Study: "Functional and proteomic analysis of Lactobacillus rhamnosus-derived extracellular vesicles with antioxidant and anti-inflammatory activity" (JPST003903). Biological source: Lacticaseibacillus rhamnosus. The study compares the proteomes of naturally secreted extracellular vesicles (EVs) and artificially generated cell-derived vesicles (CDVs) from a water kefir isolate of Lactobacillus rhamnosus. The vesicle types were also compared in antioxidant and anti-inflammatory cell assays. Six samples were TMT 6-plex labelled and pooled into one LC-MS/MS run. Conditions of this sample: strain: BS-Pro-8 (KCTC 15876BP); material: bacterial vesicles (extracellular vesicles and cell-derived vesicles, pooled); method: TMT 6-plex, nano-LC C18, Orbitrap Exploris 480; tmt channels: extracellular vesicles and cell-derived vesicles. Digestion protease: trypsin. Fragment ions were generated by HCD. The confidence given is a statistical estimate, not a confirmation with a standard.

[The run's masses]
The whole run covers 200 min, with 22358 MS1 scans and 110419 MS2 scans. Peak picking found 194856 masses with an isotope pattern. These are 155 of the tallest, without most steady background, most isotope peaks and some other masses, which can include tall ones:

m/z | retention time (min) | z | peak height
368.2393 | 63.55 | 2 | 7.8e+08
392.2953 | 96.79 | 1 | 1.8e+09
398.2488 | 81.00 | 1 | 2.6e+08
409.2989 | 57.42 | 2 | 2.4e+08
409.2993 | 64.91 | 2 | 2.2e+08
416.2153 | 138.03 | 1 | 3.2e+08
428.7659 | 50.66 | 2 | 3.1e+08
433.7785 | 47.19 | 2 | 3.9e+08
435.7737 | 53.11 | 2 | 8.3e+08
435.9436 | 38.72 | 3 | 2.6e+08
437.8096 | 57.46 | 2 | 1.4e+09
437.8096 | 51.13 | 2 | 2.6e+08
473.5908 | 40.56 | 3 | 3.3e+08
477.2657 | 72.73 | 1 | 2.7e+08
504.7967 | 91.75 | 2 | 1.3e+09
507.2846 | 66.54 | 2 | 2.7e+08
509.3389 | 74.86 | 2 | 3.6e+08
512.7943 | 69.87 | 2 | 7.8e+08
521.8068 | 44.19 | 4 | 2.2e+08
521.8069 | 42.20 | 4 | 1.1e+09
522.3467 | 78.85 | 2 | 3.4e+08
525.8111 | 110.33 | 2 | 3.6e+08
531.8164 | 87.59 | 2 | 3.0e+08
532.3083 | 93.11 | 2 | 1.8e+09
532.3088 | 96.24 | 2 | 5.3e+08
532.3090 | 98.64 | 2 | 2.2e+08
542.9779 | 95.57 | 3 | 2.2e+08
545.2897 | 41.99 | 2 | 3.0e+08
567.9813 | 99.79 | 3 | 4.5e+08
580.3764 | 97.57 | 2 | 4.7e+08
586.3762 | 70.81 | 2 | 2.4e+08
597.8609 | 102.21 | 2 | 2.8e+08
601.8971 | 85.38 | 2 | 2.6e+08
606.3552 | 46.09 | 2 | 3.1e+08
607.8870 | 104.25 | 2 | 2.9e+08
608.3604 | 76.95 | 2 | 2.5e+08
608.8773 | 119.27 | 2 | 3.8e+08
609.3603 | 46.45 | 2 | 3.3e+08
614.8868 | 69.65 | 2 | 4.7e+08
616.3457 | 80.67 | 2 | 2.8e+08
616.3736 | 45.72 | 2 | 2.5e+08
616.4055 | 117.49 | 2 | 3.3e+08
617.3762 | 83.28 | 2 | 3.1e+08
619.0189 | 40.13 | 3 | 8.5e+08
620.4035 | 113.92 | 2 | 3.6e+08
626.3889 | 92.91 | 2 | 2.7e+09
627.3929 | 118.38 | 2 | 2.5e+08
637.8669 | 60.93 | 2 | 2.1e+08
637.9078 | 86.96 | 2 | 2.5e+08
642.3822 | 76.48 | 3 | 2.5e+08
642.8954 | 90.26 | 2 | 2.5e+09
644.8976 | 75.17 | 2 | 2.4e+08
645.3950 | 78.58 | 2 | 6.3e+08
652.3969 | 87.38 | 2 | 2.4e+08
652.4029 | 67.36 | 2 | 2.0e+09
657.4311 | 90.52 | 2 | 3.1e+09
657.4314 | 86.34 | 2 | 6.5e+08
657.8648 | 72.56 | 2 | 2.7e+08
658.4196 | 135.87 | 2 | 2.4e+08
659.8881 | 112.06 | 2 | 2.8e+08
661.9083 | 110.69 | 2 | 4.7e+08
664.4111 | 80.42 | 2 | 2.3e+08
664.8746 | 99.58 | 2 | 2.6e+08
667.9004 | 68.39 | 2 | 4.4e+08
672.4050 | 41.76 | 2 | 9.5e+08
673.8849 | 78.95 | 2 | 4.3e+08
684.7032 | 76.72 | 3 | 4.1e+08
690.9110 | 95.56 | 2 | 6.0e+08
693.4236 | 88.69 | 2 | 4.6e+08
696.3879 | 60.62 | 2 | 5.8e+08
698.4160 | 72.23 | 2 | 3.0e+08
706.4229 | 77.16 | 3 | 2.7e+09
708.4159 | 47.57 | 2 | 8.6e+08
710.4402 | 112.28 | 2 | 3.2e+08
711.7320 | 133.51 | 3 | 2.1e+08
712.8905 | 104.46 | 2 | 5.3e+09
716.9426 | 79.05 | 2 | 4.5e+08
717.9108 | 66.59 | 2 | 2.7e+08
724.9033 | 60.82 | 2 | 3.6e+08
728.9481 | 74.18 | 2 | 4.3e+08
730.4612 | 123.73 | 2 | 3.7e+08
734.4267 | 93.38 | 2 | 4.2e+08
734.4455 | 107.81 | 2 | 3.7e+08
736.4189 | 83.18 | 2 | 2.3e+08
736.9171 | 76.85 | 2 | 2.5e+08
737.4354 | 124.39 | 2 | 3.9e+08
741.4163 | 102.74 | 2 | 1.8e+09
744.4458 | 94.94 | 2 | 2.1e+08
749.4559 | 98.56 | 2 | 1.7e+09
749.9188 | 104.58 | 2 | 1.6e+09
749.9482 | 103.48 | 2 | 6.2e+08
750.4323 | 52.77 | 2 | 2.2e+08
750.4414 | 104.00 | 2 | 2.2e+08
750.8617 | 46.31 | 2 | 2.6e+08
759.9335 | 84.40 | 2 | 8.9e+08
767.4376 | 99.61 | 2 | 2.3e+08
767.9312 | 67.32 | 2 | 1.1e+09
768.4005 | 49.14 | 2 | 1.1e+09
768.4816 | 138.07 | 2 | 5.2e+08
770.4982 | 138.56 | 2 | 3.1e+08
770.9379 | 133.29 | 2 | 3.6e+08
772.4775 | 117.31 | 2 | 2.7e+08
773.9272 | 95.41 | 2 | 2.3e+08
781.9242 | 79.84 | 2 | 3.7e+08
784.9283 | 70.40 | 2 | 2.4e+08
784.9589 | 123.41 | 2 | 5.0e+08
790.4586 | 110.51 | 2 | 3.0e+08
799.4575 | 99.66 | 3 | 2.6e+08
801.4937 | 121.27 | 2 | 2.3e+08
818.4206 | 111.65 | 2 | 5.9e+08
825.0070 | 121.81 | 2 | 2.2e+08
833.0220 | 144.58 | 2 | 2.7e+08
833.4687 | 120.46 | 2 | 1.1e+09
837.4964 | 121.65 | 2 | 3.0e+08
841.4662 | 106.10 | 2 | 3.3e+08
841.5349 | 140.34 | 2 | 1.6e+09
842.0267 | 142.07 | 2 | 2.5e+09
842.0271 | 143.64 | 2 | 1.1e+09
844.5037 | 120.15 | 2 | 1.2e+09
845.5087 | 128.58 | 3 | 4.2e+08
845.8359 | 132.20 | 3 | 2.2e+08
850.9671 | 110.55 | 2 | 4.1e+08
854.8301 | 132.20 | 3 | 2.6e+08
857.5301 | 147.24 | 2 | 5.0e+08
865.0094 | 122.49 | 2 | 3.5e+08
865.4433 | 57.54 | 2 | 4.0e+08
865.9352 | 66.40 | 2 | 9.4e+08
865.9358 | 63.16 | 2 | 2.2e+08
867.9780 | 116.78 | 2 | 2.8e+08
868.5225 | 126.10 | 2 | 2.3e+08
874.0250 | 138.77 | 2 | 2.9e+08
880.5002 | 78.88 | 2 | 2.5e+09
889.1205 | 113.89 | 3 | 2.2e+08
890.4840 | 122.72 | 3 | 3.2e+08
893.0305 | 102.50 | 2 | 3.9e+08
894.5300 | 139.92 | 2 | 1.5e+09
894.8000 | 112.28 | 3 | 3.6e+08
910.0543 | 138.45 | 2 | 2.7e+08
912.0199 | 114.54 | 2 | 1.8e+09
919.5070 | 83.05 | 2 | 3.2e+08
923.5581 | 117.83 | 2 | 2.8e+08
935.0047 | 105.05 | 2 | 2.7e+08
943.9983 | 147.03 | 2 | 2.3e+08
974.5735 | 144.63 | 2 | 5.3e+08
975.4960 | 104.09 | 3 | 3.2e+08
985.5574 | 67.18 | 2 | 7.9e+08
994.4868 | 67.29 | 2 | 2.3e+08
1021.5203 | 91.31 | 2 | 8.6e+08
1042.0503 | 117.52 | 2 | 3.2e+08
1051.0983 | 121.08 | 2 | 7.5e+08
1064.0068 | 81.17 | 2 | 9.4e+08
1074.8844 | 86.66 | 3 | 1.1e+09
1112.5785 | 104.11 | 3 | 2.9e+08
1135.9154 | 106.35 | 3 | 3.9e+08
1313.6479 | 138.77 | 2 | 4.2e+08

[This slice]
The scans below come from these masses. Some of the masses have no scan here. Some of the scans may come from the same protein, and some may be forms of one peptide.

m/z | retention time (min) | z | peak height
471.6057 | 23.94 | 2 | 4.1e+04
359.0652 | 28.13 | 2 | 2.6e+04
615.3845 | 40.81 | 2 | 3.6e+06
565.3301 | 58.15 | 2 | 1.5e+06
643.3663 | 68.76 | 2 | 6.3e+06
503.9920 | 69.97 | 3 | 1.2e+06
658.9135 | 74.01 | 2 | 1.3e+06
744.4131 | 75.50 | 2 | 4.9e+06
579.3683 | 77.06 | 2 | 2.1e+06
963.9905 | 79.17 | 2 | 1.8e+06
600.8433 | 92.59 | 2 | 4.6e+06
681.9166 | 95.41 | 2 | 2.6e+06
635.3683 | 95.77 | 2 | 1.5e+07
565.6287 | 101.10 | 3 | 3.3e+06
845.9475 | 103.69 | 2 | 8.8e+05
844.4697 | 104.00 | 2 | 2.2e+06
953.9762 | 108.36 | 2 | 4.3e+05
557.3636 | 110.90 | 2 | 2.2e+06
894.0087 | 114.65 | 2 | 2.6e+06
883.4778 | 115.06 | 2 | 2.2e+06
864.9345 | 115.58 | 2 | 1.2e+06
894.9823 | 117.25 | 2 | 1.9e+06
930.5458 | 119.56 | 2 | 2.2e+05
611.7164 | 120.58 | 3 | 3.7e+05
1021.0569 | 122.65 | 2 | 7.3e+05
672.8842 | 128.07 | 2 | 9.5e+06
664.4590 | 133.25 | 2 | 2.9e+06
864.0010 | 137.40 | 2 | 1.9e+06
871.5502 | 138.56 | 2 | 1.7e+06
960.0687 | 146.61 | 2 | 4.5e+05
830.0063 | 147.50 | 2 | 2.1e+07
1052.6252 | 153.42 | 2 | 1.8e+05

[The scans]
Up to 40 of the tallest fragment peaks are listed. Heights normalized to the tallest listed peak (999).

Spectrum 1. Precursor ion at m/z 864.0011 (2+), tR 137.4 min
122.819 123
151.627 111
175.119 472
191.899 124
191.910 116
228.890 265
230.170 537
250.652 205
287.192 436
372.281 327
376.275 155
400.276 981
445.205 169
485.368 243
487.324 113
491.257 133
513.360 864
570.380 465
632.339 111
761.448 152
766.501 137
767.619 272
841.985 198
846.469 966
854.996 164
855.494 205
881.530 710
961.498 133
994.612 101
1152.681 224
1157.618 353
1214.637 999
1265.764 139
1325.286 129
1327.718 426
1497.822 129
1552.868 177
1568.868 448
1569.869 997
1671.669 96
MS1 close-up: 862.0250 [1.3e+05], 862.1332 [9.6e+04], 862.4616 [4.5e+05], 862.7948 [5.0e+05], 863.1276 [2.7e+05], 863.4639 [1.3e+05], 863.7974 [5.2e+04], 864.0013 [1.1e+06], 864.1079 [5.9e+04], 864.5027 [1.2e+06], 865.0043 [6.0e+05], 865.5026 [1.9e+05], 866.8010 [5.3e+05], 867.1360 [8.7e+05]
Top hit: (tmt)-GLIGPVDLTGITGER, very strong, 99%
Interpreted peaks: y1 = 175.12, cleaved tag = 230.17, b1 = 287.19, a2 = 372.28, b2 = 400.28, y4-NH3 = 445.21, a3 = 485.37, b3 = 513.36, b4 = 570.38, y6 = 632.34, b6 = 766.50, y8 = 846.47, p-H2O^2 = 855.00, p-H2O^2 iso1 = 855.49, b7 = 881.53, y9 = 961.50, b8 = 994.61, b10 = 1152.68, y11 = 1157.62, y12 = 1214.64, b11 = 1265.76, y13 = 1327.72, b14 = 1552.87

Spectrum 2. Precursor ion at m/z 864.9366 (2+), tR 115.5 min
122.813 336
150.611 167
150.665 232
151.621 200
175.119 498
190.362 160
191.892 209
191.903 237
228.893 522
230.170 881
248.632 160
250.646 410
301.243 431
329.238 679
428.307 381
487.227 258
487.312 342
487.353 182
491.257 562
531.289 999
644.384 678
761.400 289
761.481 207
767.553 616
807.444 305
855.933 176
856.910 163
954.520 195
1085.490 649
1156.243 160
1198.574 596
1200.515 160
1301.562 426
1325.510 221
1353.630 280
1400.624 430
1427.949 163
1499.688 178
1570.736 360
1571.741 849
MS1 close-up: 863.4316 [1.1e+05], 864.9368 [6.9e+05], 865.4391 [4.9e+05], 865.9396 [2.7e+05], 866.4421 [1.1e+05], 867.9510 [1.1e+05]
Top hit: (tmt)-VVTDYFEDVQER, very strong, 99%
Interpreted peaks: y1 = 175.12, cleaved tag = 230.17, a1 = 301.24, b1 = 329.24, b2 = 428.31, y4 = 531.29, b4 = 644.38, b5 = 807.44, p-H2O^2 = 855.93, b6 = 954.52, y8 = 1085.49, b8 = 1198.57, y9 = 1200.52, y10 = 1301.56, y11 = 1400.62

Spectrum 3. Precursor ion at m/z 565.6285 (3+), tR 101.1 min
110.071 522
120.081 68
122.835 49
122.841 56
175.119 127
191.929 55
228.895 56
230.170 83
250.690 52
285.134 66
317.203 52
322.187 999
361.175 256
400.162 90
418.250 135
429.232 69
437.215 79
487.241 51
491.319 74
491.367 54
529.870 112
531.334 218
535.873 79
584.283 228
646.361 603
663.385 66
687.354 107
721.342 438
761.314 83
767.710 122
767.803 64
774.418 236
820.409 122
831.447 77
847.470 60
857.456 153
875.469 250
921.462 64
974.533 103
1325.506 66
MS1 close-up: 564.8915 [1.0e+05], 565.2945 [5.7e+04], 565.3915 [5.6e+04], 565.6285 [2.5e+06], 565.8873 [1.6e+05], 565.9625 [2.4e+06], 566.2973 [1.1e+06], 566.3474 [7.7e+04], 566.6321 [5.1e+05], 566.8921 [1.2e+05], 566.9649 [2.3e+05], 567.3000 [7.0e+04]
Top hit: (tmt)-STLDQTVHFDFR, very strong, 99%
Interpreted peaks: H immonium = 110.07, F immonium = 120.08, y1 = 175.12, cleaved tag = 230.17, int. HF = 285.13, b1 = 317.20, y2 = 322.19, y5^2 = 361.18, int. HFD = 400.16, b2 = 418.25, y3 = 437.22, b3 = 531.33, y4 = 584.28, b4 = 646.36, b10^2 = 687.35, y5 = 721.34, b5 = 774.42, y6 = 820.41, a6 = 847.47, b6-H2O = 857.46, b6 = 875.47, y7 = 921.46, b7 = 974.53

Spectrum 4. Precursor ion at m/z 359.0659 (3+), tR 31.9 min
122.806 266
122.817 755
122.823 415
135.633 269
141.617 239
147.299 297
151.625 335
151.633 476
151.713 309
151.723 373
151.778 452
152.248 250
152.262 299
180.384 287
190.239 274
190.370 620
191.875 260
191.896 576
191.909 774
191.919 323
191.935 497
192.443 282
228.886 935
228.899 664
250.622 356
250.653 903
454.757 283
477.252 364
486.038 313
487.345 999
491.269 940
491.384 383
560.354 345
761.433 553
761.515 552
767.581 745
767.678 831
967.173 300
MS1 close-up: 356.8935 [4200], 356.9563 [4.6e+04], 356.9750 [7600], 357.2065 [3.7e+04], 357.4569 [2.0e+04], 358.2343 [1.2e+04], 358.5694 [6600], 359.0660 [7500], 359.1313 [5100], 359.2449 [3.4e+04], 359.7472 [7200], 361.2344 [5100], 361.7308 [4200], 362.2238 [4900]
Top hit: unknown

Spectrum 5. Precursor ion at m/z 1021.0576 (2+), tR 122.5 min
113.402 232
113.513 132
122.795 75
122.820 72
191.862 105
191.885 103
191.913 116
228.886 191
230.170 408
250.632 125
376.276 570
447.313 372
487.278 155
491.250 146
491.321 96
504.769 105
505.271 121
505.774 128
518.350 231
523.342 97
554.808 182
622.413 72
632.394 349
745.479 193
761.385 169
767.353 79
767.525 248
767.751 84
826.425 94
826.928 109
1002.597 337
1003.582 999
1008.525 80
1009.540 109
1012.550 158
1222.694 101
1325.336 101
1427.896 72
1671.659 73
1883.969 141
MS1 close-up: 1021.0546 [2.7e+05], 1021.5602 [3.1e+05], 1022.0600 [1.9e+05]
Top hit: none found

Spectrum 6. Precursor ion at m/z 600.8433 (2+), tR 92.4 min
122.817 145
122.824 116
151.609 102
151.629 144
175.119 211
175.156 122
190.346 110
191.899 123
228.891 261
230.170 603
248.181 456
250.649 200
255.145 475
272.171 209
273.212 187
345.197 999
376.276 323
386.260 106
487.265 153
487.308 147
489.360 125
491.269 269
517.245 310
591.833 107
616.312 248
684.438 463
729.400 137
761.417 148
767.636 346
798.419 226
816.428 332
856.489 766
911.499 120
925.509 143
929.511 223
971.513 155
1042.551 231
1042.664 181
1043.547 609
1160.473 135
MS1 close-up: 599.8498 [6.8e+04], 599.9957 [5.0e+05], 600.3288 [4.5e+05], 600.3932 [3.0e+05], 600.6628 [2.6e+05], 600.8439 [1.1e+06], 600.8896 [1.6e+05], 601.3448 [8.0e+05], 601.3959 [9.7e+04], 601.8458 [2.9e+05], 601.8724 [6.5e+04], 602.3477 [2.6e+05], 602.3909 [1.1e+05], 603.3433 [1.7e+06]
Top hit: no reliable match

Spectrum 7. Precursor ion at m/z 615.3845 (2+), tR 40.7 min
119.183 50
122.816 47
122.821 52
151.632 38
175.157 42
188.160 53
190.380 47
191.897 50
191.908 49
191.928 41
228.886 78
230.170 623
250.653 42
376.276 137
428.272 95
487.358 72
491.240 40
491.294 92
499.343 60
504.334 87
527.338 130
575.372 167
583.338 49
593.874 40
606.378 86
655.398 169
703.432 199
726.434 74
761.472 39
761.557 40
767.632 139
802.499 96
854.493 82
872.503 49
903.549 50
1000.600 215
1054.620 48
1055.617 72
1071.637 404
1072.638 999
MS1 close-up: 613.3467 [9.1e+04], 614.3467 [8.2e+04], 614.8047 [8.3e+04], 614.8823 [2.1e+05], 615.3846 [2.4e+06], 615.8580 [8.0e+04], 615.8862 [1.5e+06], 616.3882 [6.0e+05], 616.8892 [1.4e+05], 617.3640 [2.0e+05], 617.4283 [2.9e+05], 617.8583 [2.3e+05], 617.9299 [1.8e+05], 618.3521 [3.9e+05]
Top hit: (tmt)-PTVQAQK(tmt), very strong, 99%
Interpreted peaks: cleaved tag = 230.17, y1 = 376.28, b2 = 428.27, a3 = 499.34, y2 = 504.33, b3 = 527.34, y3 = 575.37, p-H2O^2 = 606.38, b4 = 655.40, y4 = 703.43, b5 = 726.43, y5 = 802.50, b6 = 854.49, y6 = 903.55

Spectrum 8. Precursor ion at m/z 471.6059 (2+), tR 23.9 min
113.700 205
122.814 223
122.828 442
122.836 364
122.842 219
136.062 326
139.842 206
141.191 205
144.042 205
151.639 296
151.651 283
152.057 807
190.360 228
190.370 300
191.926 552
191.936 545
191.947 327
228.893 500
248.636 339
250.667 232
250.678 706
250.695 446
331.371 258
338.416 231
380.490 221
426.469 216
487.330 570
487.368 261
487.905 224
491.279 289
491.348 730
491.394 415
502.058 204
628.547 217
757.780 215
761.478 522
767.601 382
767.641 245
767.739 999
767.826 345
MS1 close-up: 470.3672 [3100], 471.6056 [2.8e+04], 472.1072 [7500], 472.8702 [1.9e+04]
Top hit: unidentified

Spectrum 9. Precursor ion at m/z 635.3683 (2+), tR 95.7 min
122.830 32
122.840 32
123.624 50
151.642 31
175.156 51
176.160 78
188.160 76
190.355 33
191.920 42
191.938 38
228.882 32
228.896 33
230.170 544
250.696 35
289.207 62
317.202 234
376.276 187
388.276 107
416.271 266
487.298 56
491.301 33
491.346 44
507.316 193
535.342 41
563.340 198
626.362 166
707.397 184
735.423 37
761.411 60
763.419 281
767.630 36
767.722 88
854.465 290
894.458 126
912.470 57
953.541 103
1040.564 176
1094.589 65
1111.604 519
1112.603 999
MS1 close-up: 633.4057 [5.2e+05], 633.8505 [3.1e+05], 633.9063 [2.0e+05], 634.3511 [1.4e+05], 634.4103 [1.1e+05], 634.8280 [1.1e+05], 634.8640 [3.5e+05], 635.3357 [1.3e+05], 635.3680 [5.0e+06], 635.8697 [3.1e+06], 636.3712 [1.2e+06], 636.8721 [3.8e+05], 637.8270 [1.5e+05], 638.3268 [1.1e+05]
Top hit: (tmt)-SVFAEMK(tmt), very strong, 99%
Interpreted peaks: cleaved tag = 230.17, a1 = 289.21, b1 = 317.20, y1 = 376.28, a2 = 388.28, b2 = 416.27, y2 = 507.32, a3 = 535.34, b3 = 563.34, p-H2O^2 = 626.36, y4 = 707.40, a5 = 735.42, b5 = 763.42, y5 = 854.47, b6 = 894.46, y6 = 953.54

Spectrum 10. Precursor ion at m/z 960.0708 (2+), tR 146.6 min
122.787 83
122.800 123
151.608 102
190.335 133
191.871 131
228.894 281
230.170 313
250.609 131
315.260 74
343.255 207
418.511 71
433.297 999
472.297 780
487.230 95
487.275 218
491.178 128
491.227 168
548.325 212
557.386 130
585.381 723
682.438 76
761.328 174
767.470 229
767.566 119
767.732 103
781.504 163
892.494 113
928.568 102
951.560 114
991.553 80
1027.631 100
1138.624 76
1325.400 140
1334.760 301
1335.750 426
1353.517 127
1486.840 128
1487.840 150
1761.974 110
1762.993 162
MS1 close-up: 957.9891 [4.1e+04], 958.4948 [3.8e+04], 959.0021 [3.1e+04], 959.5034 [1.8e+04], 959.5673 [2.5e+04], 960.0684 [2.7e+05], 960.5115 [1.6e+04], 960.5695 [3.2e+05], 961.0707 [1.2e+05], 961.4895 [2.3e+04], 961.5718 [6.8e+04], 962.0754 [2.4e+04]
Top hit: (tmt)-LEIPVFVGSSLN(deam)GK(tmt), very strong, 99%
Interpreted peaks: cleaved tag = 230.17, a1 = 315.26, b1 = 343.26, y2 = 433.30, b2 = 472.30, y8-H2O^2 = 487.28, y3 = 548.33, a3 = 557.39, b3 = 585.38, b4 = 682.44, b5 = 781.50, y7 = 892.49, b6 = 928.57, p-NH3^2 = 951.56, y8 = 991.55, b7 = 1027.63, y9 = 1138.62, y11 = 1334.76, b12 = 1486.84, b12 iso1 = 1487.84

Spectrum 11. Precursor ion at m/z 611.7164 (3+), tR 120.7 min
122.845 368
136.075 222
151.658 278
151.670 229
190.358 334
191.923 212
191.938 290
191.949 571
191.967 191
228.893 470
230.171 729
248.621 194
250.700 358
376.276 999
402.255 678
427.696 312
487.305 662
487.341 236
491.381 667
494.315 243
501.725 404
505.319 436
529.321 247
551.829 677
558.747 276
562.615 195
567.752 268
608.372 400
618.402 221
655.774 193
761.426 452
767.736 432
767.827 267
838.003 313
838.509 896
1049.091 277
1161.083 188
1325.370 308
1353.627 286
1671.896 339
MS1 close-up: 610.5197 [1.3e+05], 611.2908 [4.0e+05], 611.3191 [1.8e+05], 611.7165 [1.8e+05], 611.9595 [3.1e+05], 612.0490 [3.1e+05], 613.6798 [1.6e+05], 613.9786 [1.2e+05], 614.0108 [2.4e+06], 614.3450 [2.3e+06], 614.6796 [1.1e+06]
Top hit: (tmt)-TK(tmt)DIADLIEK(tmt), very strong, 99%
Interpreted peaks: cleaved tag = 230.17, y1 = 376.28, b3^2 = 402.26, y2-H2O = 487.31, b5^2 = 494.32, y2 = 505.32, b6^2 = 551.83, b7^2 = 608.37, y3 = 618.40

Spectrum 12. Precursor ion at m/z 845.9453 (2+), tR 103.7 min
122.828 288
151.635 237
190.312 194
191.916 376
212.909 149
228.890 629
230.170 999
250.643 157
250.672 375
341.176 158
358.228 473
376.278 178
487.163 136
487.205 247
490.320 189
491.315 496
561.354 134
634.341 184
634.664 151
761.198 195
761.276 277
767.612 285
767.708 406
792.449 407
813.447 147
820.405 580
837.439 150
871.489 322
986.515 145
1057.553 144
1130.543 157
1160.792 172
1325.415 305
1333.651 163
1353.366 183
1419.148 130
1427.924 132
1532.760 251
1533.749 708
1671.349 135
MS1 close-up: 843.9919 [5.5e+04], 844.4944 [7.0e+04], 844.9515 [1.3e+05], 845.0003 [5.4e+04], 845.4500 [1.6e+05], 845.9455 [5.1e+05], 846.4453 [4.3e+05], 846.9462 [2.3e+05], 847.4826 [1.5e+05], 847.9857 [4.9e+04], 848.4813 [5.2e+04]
Top hit: (tmt)-QFEADYFANK(tmt), very strong, 99%
Interpreted peaks: cleaved tag = 230.17, b1 = 358.23, y1 = 376.28, y2 = 490.32, y3 = 561.35, b3 = 634.34, b5 = 820.41, p-NH3^2 = 837.44, y5 = 871.49, y6 = 986.52, y7 = 1057.55, b7 = 1130.54

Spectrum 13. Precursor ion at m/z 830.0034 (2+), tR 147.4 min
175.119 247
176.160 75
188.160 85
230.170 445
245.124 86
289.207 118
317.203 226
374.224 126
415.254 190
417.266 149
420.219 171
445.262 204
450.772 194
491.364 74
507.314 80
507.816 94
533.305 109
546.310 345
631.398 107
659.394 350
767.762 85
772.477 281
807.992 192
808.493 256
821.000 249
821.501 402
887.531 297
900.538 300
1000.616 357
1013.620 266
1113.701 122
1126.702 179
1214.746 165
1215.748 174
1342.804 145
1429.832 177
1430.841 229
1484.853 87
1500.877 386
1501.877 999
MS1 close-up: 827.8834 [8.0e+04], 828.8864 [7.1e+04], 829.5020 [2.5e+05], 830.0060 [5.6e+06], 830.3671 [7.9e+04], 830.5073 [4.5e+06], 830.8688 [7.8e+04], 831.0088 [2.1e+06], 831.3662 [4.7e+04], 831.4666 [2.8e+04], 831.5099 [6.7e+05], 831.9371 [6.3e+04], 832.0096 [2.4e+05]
Top hit: (tmt)-SGATILGALLIGTSR, very strong, 99%
Interpreted peaks: y1 = 175.12, cleaved tag = 230.17, y2-NH3 = 245.12, a1 = 289.21, b1 = 317.20, b2 = 374.22, a3 = 417.27, y4 = 420.22, b3 = 445.26, y5 = 533.31, b4 = 546.31, a5 = 631.40, b5 = 659.39, b6 = 772.48, p-H2O^2 = 821.00, p-H2O^2 iso1 = 821.50, y9 = 887.53, b8 = 900.54, y10 = 1000.62, b9 = 1013.62, y11 = 1113.70, b10 = 1126.70, y12 = 1214.75, y12 iso1 = 1215.75, y14 = 1342.80

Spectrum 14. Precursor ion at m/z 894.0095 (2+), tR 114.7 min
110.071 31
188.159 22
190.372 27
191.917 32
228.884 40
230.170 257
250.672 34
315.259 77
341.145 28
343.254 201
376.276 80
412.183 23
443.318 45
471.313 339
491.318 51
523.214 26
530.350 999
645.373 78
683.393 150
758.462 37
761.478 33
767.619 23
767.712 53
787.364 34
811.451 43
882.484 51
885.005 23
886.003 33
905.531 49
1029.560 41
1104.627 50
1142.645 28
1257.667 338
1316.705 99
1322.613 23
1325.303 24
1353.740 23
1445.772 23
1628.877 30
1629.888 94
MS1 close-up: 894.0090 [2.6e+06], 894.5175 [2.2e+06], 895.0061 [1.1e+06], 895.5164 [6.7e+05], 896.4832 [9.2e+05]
Top hit: (tmt)-LQPDQAFLDPGK(tmt), very strong, 99%
Interpreted peaks: cleaved tag = 230.17, a1 = 315.26, int. QPD = 341.15, b1 = 343.25, y1 = 376.28, int. PDQA = 412.18, a2 = 443.32, b2 = 471.31, y3 = 530.35, y4 = 645.37, b4 = 683.39, y5 = 758.46, b5 = 811.45, b6 = 882.48, p-H2O^2 = 885.01, y6 = 905.53, b7 = 1029.56, y8 = 1104.63, b8 = 1142.65, b9 = 1257.67, y10 = 1316.71

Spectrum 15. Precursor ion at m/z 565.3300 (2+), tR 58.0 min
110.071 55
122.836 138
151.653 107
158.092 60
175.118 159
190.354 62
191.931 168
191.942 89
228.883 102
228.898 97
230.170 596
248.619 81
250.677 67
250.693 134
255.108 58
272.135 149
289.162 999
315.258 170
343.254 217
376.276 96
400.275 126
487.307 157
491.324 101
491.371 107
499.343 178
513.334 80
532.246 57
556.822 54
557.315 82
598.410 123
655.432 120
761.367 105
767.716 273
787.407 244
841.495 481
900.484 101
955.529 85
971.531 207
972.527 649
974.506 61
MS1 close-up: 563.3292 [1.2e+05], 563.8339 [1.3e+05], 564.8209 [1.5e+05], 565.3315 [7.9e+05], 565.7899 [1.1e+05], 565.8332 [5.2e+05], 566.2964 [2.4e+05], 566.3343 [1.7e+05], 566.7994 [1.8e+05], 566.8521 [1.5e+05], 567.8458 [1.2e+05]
Top hit: (tmt)-IGVVGADNR, very strong, 99%
Interpreted peaks: y1-NH3 = 158.09, y1 = 175.12, cleaved tag = 230.17, y2-NH3 = 272.14, y2 = 289.16, a1 = 315.26, b1 = 343.25, b2 = 400.28, b3 = 499.34, y5 = 532.25, b4 = 598.41, b5 = 655.43, y8 = 787.41, b7 = 841.50

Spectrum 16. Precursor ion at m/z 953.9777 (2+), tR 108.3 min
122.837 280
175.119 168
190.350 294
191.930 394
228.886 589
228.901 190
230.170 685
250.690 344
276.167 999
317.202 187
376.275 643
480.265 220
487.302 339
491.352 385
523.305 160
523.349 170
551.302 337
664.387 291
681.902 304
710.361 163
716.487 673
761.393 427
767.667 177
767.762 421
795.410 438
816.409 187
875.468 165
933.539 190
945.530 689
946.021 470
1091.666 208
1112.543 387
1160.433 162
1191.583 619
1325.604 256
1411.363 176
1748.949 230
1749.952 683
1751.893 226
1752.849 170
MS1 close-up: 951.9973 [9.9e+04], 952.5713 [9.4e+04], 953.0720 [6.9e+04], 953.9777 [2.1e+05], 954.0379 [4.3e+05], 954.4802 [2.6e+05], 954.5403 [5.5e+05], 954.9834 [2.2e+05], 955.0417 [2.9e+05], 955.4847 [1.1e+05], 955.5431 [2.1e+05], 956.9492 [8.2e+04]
Top hit: (tmt)-SYAIMTTDYGAIDTR, very strong, 99%
Interpreted peaks: y1 = 175.12, cleaved tag = 230.17, y2 = 276.17, b1 = 317.20, b2 = 480.27, a3 = 523.31, b3 = 551.30, b4 = 664.39, b8 = 1112.54

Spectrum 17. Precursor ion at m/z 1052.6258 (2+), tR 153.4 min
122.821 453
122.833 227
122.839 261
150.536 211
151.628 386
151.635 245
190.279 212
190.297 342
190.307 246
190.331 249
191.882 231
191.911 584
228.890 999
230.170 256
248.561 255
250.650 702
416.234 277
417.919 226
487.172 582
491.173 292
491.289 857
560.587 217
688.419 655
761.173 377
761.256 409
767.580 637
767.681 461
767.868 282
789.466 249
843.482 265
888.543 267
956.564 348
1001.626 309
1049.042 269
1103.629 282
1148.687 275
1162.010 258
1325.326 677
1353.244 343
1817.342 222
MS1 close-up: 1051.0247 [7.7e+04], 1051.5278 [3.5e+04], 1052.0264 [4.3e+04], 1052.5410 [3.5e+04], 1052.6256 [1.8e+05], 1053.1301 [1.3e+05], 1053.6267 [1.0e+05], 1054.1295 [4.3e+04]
Top hit: (tmt)-ADLNSLLFLVTPGSAK(tmt), strong, 90%
Interpreted peaks: cleaved tag = 230.17, b2 = 416.23, y5 = 688.42, y6 = 789.47, b6 = 843.48, y7 = 888.54, b7 = 956.56, y8 = 1001.63, b8 = 1103.63, y9 = 1148.69

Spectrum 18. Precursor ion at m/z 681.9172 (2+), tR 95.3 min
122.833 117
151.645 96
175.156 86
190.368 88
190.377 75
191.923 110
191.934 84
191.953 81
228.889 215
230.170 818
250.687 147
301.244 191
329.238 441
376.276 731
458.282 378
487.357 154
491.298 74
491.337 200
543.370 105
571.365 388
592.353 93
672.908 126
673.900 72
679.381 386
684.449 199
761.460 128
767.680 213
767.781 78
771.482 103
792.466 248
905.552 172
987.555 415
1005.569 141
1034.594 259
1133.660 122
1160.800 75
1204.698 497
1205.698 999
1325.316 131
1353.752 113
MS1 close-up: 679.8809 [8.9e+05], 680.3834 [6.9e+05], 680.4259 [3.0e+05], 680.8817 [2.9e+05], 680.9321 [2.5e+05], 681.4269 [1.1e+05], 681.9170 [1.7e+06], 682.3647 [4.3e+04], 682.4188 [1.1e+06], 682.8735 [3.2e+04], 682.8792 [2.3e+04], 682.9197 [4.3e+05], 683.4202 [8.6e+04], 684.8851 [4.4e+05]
Top hit: (tmt)-VEILSTDK(tmt), very strong, 99%
Interpreted peaks: cleaved tag = 230.17, a1 = 301.24, b1 = 329.24, y1 = 376.28, b2 = 458.28, y2 = 491.30, a3 = 543.37, b3 = 571.37, y3 = 592.35, p-H2O^2 = 672.91, y4 = 679.38, b4 = 684.45, b5 = 771.48, y5 = 792.47, y6 = 905.55, b7 = 987.56, y7 = 1034.59

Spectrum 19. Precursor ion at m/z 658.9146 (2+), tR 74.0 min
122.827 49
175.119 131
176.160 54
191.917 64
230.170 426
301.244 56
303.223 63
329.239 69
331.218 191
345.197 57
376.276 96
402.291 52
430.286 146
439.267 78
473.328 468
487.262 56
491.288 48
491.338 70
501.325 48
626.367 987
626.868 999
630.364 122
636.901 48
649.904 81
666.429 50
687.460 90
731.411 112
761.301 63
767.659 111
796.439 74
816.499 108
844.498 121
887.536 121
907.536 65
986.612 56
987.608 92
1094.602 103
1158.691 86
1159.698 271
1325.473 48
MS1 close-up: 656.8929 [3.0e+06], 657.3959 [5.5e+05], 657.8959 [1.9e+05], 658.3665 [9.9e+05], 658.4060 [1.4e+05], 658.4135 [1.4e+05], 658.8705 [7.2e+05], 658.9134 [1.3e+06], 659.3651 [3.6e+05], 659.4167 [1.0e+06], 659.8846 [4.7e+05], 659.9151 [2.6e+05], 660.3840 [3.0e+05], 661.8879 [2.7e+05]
Top hit: (tmt)-TVAETLPK(tmt), very strong, 99%
Interpreted peaks: cleaved tag = 230.17, a1 = 303.22, b1 = 331.22, y1 = 376.28, a2 = 402.29, b2 = 430.29, y2 = 473.33, b3 = 501.33, b4 = 630.36, p-H2O^2 = 649.90, y4 = 687.46, b5 = 731.41, y5 = 816.50, b6 = 844.50, y6 = 887.54, y7 = 986.61

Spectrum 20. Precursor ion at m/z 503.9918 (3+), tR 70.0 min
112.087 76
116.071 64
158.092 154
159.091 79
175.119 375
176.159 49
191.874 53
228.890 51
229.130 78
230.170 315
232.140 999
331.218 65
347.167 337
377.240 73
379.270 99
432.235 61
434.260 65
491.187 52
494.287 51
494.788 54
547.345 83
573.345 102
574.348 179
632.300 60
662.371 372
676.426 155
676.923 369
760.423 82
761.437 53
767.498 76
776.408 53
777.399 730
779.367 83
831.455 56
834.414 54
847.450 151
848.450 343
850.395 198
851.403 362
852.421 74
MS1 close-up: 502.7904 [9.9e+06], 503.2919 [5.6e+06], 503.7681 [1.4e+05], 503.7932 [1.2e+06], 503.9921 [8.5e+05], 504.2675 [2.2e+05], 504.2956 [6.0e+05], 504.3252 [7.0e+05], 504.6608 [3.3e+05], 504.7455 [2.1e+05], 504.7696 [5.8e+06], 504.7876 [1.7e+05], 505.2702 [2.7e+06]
Top hit: (tmt)-K(tmt)AVFTEK(tmt), weak, 60%; or something else, weak, 40%
Interpreted peaks: cleaved tag = 230.17, b3^2 = 379.27

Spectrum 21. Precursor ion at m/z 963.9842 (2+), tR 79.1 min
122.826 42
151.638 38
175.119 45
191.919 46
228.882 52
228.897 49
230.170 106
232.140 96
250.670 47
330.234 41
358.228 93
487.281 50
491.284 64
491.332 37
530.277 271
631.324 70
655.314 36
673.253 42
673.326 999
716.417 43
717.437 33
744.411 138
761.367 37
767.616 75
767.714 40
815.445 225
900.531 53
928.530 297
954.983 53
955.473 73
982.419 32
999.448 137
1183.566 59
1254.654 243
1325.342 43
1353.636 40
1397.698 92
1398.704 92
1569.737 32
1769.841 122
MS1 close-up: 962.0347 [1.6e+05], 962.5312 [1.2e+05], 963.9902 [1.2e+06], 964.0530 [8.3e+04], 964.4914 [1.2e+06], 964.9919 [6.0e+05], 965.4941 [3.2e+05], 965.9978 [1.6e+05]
Top hit: (tmt)-QGDTIALPNDPTNEGR, strong, 90%
Interpreted peaks: y1 = 175.12, cleaved tag = 230.17, y2 = 232.14, a1 = 330.23, b1 = 358.23, b3 = 530.28, b4 = 631.32, y6-H2O = 655.31, y6 = 673.33, a5 = 716.42, b5 = 744.41, b6 = 815.45, a7 = 900.53, b7 = 928.53, p-H2O^2 = 954.98, p-NH3^2 = 955.47, y9-NH3 = 982.42, y9 = 999.45, y11 = 1183.57, b10 = 1254.65, y13 = 1397.70, y13 iso1 = 1398.70, y15 = 1569.74

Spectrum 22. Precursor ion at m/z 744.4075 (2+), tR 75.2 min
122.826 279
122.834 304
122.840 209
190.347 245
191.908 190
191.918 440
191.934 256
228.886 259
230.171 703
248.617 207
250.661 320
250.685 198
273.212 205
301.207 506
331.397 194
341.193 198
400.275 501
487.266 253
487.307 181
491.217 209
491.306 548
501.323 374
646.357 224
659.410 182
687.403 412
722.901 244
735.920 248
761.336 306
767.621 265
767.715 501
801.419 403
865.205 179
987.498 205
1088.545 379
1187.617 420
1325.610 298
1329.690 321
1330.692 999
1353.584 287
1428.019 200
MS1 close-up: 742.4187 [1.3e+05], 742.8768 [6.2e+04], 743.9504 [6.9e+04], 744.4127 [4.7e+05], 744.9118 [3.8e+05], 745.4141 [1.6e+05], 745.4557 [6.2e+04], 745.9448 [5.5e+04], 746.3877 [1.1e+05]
Top hit: (tmt)-AVTWPTAQQTR, weak, 55%; or something else, weak, 45%
Interpreted peaks: cleaved tag = 230.17, a1 = 273.21, b1 = 301.21, b2 = 400.28, b3 = 501.32, a4 = 659.41, b4 = 687.40, y7 = 801.42, y8 = 987.50, y9 = 1088.55, y10 = 1187.62

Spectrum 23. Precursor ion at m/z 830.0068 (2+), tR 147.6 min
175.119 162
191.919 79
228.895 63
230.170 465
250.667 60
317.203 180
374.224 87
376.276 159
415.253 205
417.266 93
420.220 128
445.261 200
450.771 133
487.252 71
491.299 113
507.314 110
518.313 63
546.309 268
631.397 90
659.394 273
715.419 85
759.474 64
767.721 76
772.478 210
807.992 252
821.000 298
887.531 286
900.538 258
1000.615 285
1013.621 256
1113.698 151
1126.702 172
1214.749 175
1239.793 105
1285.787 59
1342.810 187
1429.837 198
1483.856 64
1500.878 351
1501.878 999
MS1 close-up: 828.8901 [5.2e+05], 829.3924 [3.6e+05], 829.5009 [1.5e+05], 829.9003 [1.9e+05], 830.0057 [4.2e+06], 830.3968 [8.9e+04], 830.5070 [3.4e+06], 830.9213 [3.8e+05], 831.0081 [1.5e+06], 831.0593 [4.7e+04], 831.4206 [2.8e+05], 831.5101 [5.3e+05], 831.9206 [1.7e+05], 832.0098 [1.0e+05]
The same precursor as scan 13 and at about the same time. The peaks in common include scan 13's b10, y1, y4, y9, y10, y11, y12 and y14.
Top hit: (tmt)-SGATILGALLIGTSR, very strong, 99%
Interpreted peaks: y1 = 175.12, cleaved tag = 230.17, b1 = 317.20, b2 = 374.22, a3 = 417.27, y4 = 420.22, b3 = 445.26, a4 = 518.31, b4 = 546.31, a5 = 631.40, b5 = 659.39, y7 = 759.47, b6 = 772.48, p-H2O^2 = 821.00, y9 = 887.53, b8 = 900.54, y10 = 1000.62, b9 = 1013.62, y11 = 1113.70, b10 = 1126.70, y12 = 1214.75, b11 = 1239.79, y13 = 1285.79, y14 = 1342.81

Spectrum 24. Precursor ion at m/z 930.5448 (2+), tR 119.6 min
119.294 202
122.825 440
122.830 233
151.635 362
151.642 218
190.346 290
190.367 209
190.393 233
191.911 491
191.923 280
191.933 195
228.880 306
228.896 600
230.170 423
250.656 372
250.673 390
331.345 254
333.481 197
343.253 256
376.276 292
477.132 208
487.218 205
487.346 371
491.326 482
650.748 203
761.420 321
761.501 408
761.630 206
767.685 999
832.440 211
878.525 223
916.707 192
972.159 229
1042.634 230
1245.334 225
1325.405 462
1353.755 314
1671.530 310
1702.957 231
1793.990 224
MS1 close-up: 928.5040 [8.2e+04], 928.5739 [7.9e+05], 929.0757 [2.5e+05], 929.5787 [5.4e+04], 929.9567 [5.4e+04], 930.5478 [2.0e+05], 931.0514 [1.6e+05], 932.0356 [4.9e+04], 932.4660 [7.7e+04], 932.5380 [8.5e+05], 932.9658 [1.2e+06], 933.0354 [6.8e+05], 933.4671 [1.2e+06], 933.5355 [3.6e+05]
Top hit: none found

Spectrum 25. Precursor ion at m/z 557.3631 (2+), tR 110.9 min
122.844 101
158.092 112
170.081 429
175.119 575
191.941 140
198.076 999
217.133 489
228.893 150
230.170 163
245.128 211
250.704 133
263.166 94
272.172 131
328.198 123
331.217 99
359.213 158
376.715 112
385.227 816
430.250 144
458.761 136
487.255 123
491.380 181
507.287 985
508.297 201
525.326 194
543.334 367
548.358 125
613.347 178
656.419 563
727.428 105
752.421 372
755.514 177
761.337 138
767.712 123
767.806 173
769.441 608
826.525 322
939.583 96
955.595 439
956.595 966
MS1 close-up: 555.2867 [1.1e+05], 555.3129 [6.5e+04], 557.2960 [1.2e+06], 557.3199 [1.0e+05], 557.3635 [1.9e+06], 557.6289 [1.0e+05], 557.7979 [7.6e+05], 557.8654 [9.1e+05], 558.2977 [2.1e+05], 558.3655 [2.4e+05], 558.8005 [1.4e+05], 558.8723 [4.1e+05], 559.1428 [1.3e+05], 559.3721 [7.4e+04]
Top hit: (tmt)-EALLIGIR, strong, 90%
Interpreted peaks: y1-NH3 = 158.09, y1 = 175.12, cleaved tag = 230.17, y3-NH3 = 328.20, a1 = 331.22, b1 = 359.21, b2 = 430.25, b3-H2O = 525.33, b3 = 543.33, p-H2O^2 = 548.36, b4 = 656.42, y7 = 755.51, b6 = 826.53

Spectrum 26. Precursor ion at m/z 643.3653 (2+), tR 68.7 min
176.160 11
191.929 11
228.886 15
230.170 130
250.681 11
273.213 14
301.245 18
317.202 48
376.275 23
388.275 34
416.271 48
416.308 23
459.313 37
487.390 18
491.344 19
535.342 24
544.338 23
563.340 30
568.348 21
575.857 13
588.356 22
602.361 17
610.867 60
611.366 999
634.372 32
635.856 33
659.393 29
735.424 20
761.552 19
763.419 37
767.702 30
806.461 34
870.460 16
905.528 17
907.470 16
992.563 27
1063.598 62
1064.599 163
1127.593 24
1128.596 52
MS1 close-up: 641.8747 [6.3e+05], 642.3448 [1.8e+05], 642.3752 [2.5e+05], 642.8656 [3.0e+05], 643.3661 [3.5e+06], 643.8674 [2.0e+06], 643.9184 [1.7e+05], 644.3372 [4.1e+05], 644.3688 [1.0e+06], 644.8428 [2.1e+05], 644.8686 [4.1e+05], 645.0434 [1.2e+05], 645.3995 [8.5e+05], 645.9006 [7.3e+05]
Against scan 9, the neutral mass is about 15.99 Da heavier. Shared peaks include scan 9's b1, b2, b3, b5 and y1. Shifted by that mass: scan 9's y5 to 870.46.
Top hit: (tmt)-SVFAEM(ox)K(tmt), strong, 90%
Interpreted peaks: cleaved tag = 230.17, b1 = 317.20, y1 = 376.28, a2 = 388.28, b2 = 416.27, y2-CH4SO = 459.31, a3 = 535.34, b3 = 563.34, y3-CH4SO = 588.36, p-CH4SO^2 = 611.37, b4 = 634.37, y4-CH4SO = 659.39, a5 = 735.42, b5 = 763.42, y5-CH4SO = 806.46, y5 = 870.46, y6-CH4SO = 905.53

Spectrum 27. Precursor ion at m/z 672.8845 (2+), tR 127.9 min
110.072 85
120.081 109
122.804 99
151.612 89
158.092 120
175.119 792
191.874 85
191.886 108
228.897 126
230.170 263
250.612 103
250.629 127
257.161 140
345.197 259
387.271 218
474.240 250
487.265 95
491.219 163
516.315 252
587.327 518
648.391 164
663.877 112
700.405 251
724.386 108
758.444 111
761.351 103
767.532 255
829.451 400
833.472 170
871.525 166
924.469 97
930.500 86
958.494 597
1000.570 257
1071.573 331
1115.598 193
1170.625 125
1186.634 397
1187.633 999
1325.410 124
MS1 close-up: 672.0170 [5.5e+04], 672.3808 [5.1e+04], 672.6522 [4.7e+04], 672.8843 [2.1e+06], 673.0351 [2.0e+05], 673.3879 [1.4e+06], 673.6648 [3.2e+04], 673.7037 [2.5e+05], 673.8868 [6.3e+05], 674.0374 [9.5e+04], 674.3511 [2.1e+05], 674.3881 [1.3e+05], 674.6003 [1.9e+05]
Top hit: (tmt)-DEIIEELVR, very strong, 99%
Interpreted peaks: y1-NH3 = 158.09, y1 = 175.12, cleaved tag = 230.17, y2-NH3 = 257.16, b1 = 345.20, y3 = 387.27, b2 = 474.24, y4 = 516.32, b3 = 587.33, p-H2O^2 = 663.88, b4 = 700.41, y6 = 758.44, b5 = 829.45, y7 = 871.53, a6 = 930.50, b6 = 958.49, y8 = 1000.57, b7 = 1071.57

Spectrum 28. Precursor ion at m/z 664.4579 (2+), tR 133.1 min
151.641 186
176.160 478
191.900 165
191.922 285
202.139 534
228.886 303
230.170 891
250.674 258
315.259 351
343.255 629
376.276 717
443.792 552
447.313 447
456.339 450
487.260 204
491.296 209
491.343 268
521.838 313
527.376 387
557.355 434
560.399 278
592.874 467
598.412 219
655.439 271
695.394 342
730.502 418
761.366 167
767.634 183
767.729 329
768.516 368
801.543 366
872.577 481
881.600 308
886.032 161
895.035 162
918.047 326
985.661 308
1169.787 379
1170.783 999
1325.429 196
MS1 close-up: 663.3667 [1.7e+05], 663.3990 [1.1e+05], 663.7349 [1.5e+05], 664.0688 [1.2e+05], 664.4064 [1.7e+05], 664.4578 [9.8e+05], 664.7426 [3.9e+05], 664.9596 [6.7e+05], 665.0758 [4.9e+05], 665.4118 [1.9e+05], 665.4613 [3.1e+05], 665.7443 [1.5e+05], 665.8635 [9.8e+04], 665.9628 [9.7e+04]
Top hit: (tmt)-LLAAGLIAK(tmt), very strong, 99%
Interpreted peaks: cleaved tag = 230.17, a1 = 315.26, b1 = 343.26, y1 = 376.28, y2 = 447.31, b2 = 456.34, b3 = 527.38, y3 = 560.40, b4 = 598.41, b5 = 655.44, y5 = 730.50, b6 = 768.52, y6 = 801.54, y7 = 872.58, b7 = 881.60, y8 = 985.66

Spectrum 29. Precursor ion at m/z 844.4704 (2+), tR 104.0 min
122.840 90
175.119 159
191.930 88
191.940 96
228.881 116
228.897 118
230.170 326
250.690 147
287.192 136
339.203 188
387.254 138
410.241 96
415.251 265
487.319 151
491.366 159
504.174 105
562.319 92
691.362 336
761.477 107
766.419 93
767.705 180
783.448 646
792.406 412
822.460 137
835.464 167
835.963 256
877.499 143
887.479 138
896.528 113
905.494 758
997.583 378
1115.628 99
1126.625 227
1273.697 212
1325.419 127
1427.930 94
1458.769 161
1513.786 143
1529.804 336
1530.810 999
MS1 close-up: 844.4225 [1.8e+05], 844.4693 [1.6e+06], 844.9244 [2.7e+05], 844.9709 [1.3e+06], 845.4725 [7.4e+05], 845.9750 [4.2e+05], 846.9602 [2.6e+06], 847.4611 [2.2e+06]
Top hit: (tmt)-GQFETIPLQAAAGR, very strong, 99%
Interpreted peaks: y1 = 175.12, cleaved tag = 230.17, b1 = 287.19, int. PLQ = 339.20, a2 = 387.25, int. PLQA = 410.24, b2 = 415.25, b3 = 562.32, b4 = 691.36, y8-NH3 = 766.42, y8 = 783.45, b5 = 792.41, p-H2O^2 = 835.46, p-NH3^2 = 835.96, a6 = 877.50, b6-H2O = 887.48, y9 = 896.53, b6 = 905.49, y10 = 997.58, b8 = 1115.63, y11 = 1126.63, y12 = 1273.70

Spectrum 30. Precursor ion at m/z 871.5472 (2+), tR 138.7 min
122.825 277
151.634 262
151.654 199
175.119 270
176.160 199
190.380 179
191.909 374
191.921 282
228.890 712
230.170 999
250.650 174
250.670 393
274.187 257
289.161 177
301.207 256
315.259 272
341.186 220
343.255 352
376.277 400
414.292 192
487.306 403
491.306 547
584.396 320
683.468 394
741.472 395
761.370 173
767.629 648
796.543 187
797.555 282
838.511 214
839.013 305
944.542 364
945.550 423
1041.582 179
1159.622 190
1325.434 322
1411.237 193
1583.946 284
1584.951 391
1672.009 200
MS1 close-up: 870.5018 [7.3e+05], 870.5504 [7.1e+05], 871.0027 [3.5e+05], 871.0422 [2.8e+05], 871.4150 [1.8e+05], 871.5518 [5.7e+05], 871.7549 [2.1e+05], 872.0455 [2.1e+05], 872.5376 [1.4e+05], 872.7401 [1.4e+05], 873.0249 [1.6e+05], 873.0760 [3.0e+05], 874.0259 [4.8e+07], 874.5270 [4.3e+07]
Top hit: (tmt)-IGILDGDQIIVK(tmt), weak, 50%; or something else, weak, 50%
Interpreted peaks: cleaved tag = 230.17, a1 = 315.26, b1 = 343.26, y1 = 376.28, b5 = 741.47, b8 = 1041.58

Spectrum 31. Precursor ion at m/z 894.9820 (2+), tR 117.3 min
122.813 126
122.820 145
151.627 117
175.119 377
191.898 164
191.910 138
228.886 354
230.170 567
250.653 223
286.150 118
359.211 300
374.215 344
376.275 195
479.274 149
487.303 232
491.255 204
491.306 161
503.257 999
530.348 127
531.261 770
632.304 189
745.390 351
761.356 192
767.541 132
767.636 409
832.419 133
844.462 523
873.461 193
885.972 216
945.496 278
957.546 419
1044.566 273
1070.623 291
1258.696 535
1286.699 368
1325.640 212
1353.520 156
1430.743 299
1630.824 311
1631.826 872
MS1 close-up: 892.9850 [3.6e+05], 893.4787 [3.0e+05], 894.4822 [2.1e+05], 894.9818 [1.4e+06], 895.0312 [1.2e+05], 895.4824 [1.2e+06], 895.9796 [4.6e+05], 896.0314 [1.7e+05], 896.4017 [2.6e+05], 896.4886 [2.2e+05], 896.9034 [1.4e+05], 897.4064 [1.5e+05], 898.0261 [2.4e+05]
Top hit: (tmt)-EGDTLVLLTDEAQR, very strong, 99%
Interpreted peaks: y1 = 175.12, cleaved tag = 230.17, y2-NH3 = 286.15, b1 = 359.21, y3 = 374.22, y4 = 503.26, b3 = 531.26, b4 = 632.30, b5 = 745.39, y7 = 832.42, b6 = 844.46, p-H2O^2 = 885.97, y8 = 945.50, b7 = 957.55, y9 = 1044.57, b8 = 1070.62, y11 = 1258.70, b10 = 1286.70, y13 = 1430.74

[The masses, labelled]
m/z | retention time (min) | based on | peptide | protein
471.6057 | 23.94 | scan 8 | unknown | -
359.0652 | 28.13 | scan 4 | unknown | -
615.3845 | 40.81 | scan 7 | (tmt)-PTVQAQK(tmt) | uppP
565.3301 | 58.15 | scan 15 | (tmt)-IGVVGADNR | Lipoprotein (A0AAX0K249)
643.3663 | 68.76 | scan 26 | (tmt)-SVFAEM(ox)K(tmt) | secE
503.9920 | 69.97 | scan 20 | (tmt)-K(tmt)AVFTEK(tmt) (uncertain) | Lipoprotein (A0AAX0K249), if the peptide is right
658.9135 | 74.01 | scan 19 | (tmt)-TVAETLPK(tmt) | Ornithine decarboxylase (A0AAP8LWL3)
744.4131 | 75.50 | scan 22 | (tmt)-AVTWPTAQQTR (uncertain) | secE, if the peptide is right
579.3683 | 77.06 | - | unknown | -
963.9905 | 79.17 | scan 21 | (tmt)-QGDTIALPNDPTNEGR | Lipoprotein (A0AAX0K249)
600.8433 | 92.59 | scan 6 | unknown | -
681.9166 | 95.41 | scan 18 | (tmt)-VEILSTDK(tmt) | Pseudouridine synthase (A0AAC9LVM4)
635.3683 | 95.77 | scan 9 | (tmt)-SVFAEMK(tmt) | secE
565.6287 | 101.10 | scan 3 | (tmt)-STLDQTVHFDFR | UPF0297 protein E6L36_11130 (A0AB74IDS9)
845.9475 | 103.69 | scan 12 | (tmt)-QFEADYFANK(tmt) | Ornithine decarboxylase (A0AAP8LWL3)
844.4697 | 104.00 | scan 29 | (tmt)-GQFETIPLQAAAGR | Ornithine decarboxylase (A0AAP8LWL3)
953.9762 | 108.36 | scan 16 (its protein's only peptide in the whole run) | (tmt)-SYAIMTTDYGAIDTR | Insulinase family protein (A0A7Y7UIN3) (rests on one peptide)
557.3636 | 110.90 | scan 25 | (tmt)-EALLIGIR | ClC family H(+)/Cl(-) exchange transporter (A0AB74IDJ6)
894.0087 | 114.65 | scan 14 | (tmt)-LQPDQAFLDPGK(tmt) | Ornithine decarboxylase (A0AAP8LWL3)
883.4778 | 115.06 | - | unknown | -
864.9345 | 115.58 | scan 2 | (tmt)-VVTDYFEDVQER | Pseudouridine synthase (A0AAC9LVM4)
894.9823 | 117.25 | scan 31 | (tmt)-EGDTLVLLTDEAQR | ClC family H(+)/Cl(-) exchange transporter (A0AB74IDJ6)
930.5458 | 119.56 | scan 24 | unknown | -
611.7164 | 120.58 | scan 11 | (tmt)-TK(tmt)DIADLIEK(tmt) | Lipoprotein (A0AAX0K249)
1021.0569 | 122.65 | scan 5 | unknown | -
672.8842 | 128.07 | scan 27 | (tmt)-DEIIEELVR | UPF0297 protein E6L36_11130 (A0AB74IDS9)
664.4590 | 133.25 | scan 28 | (tmt)-LLAAGLIAK(tmt) | lexA
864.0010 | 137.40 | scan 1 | (tmt)-GLIGPVDLTGITGER | Ornithine decarboxylase (A0AAP8LWL3)
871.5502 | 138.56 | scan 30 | (tmt)-IGILDGDQIIVK(tmt) (uncertain) | lexA, if the peptide is right
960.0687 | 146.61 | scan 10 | (tmt)-LEIPVFVGSSLN(deam)GK(tmt) | ClC family H(+)/Cl(-) exchange transporter (A0AB74IDJ6)
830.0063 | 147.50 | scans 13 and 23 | (tmt)-SGATILGALLIGTSR | uppP
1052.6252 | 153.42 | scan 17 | (tmt)-ADLNSLLFLVTPGSAK(tmt) | Ornithine decarboxylase (A0AAP8LWL3)

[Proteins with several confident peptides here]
- Scans 1, 12, 14, 17, 19 and 29: 6 peptides of Ornithine decarboxylase (CYJ91_00985, A0AAP8LWL3). These scans cover residues 242-256, 470-481, 513-528, 540-557 and 617-630 of its 697 residues.
- Scans 2 and 18: 2 peptides of Pseudouridine synthase (BWR10_06600, A0AAC9LVM4). These scans cover residues 97-108 and 178-185 of its 258 residues.
- Scans 3 and 27: 2 peptides of UPF0297 protein E6L36_11130 (E6L36_11130, A0AB74IDS9). These scans cover residues 2-13 and 70-78 of its 86 residues.
- Scans 7, 13 and 23: 2 peptides of Undecaprenyl-diphosphatase (uppP, A0A508YUU8). These scans cover residues 73-79 and 170-184 of its 272 residues.
- Scans 10, 25 and 31: 3 peptides of ClC family H(+)/Cl(-) exchange transporter (E6L36_10185, A0AB74IDJ6). These scans cover residues 445-458, 468-475 and 491-504 of its 526 residues.
- Scans 11, 15 and 21: 3 peptides of Lipoprotein (BWR10_05570, A0AAX0K249). These scans cover residues 38-46, 130-145 and 252-261 of its 275 residues. Scan 20 may belong here too.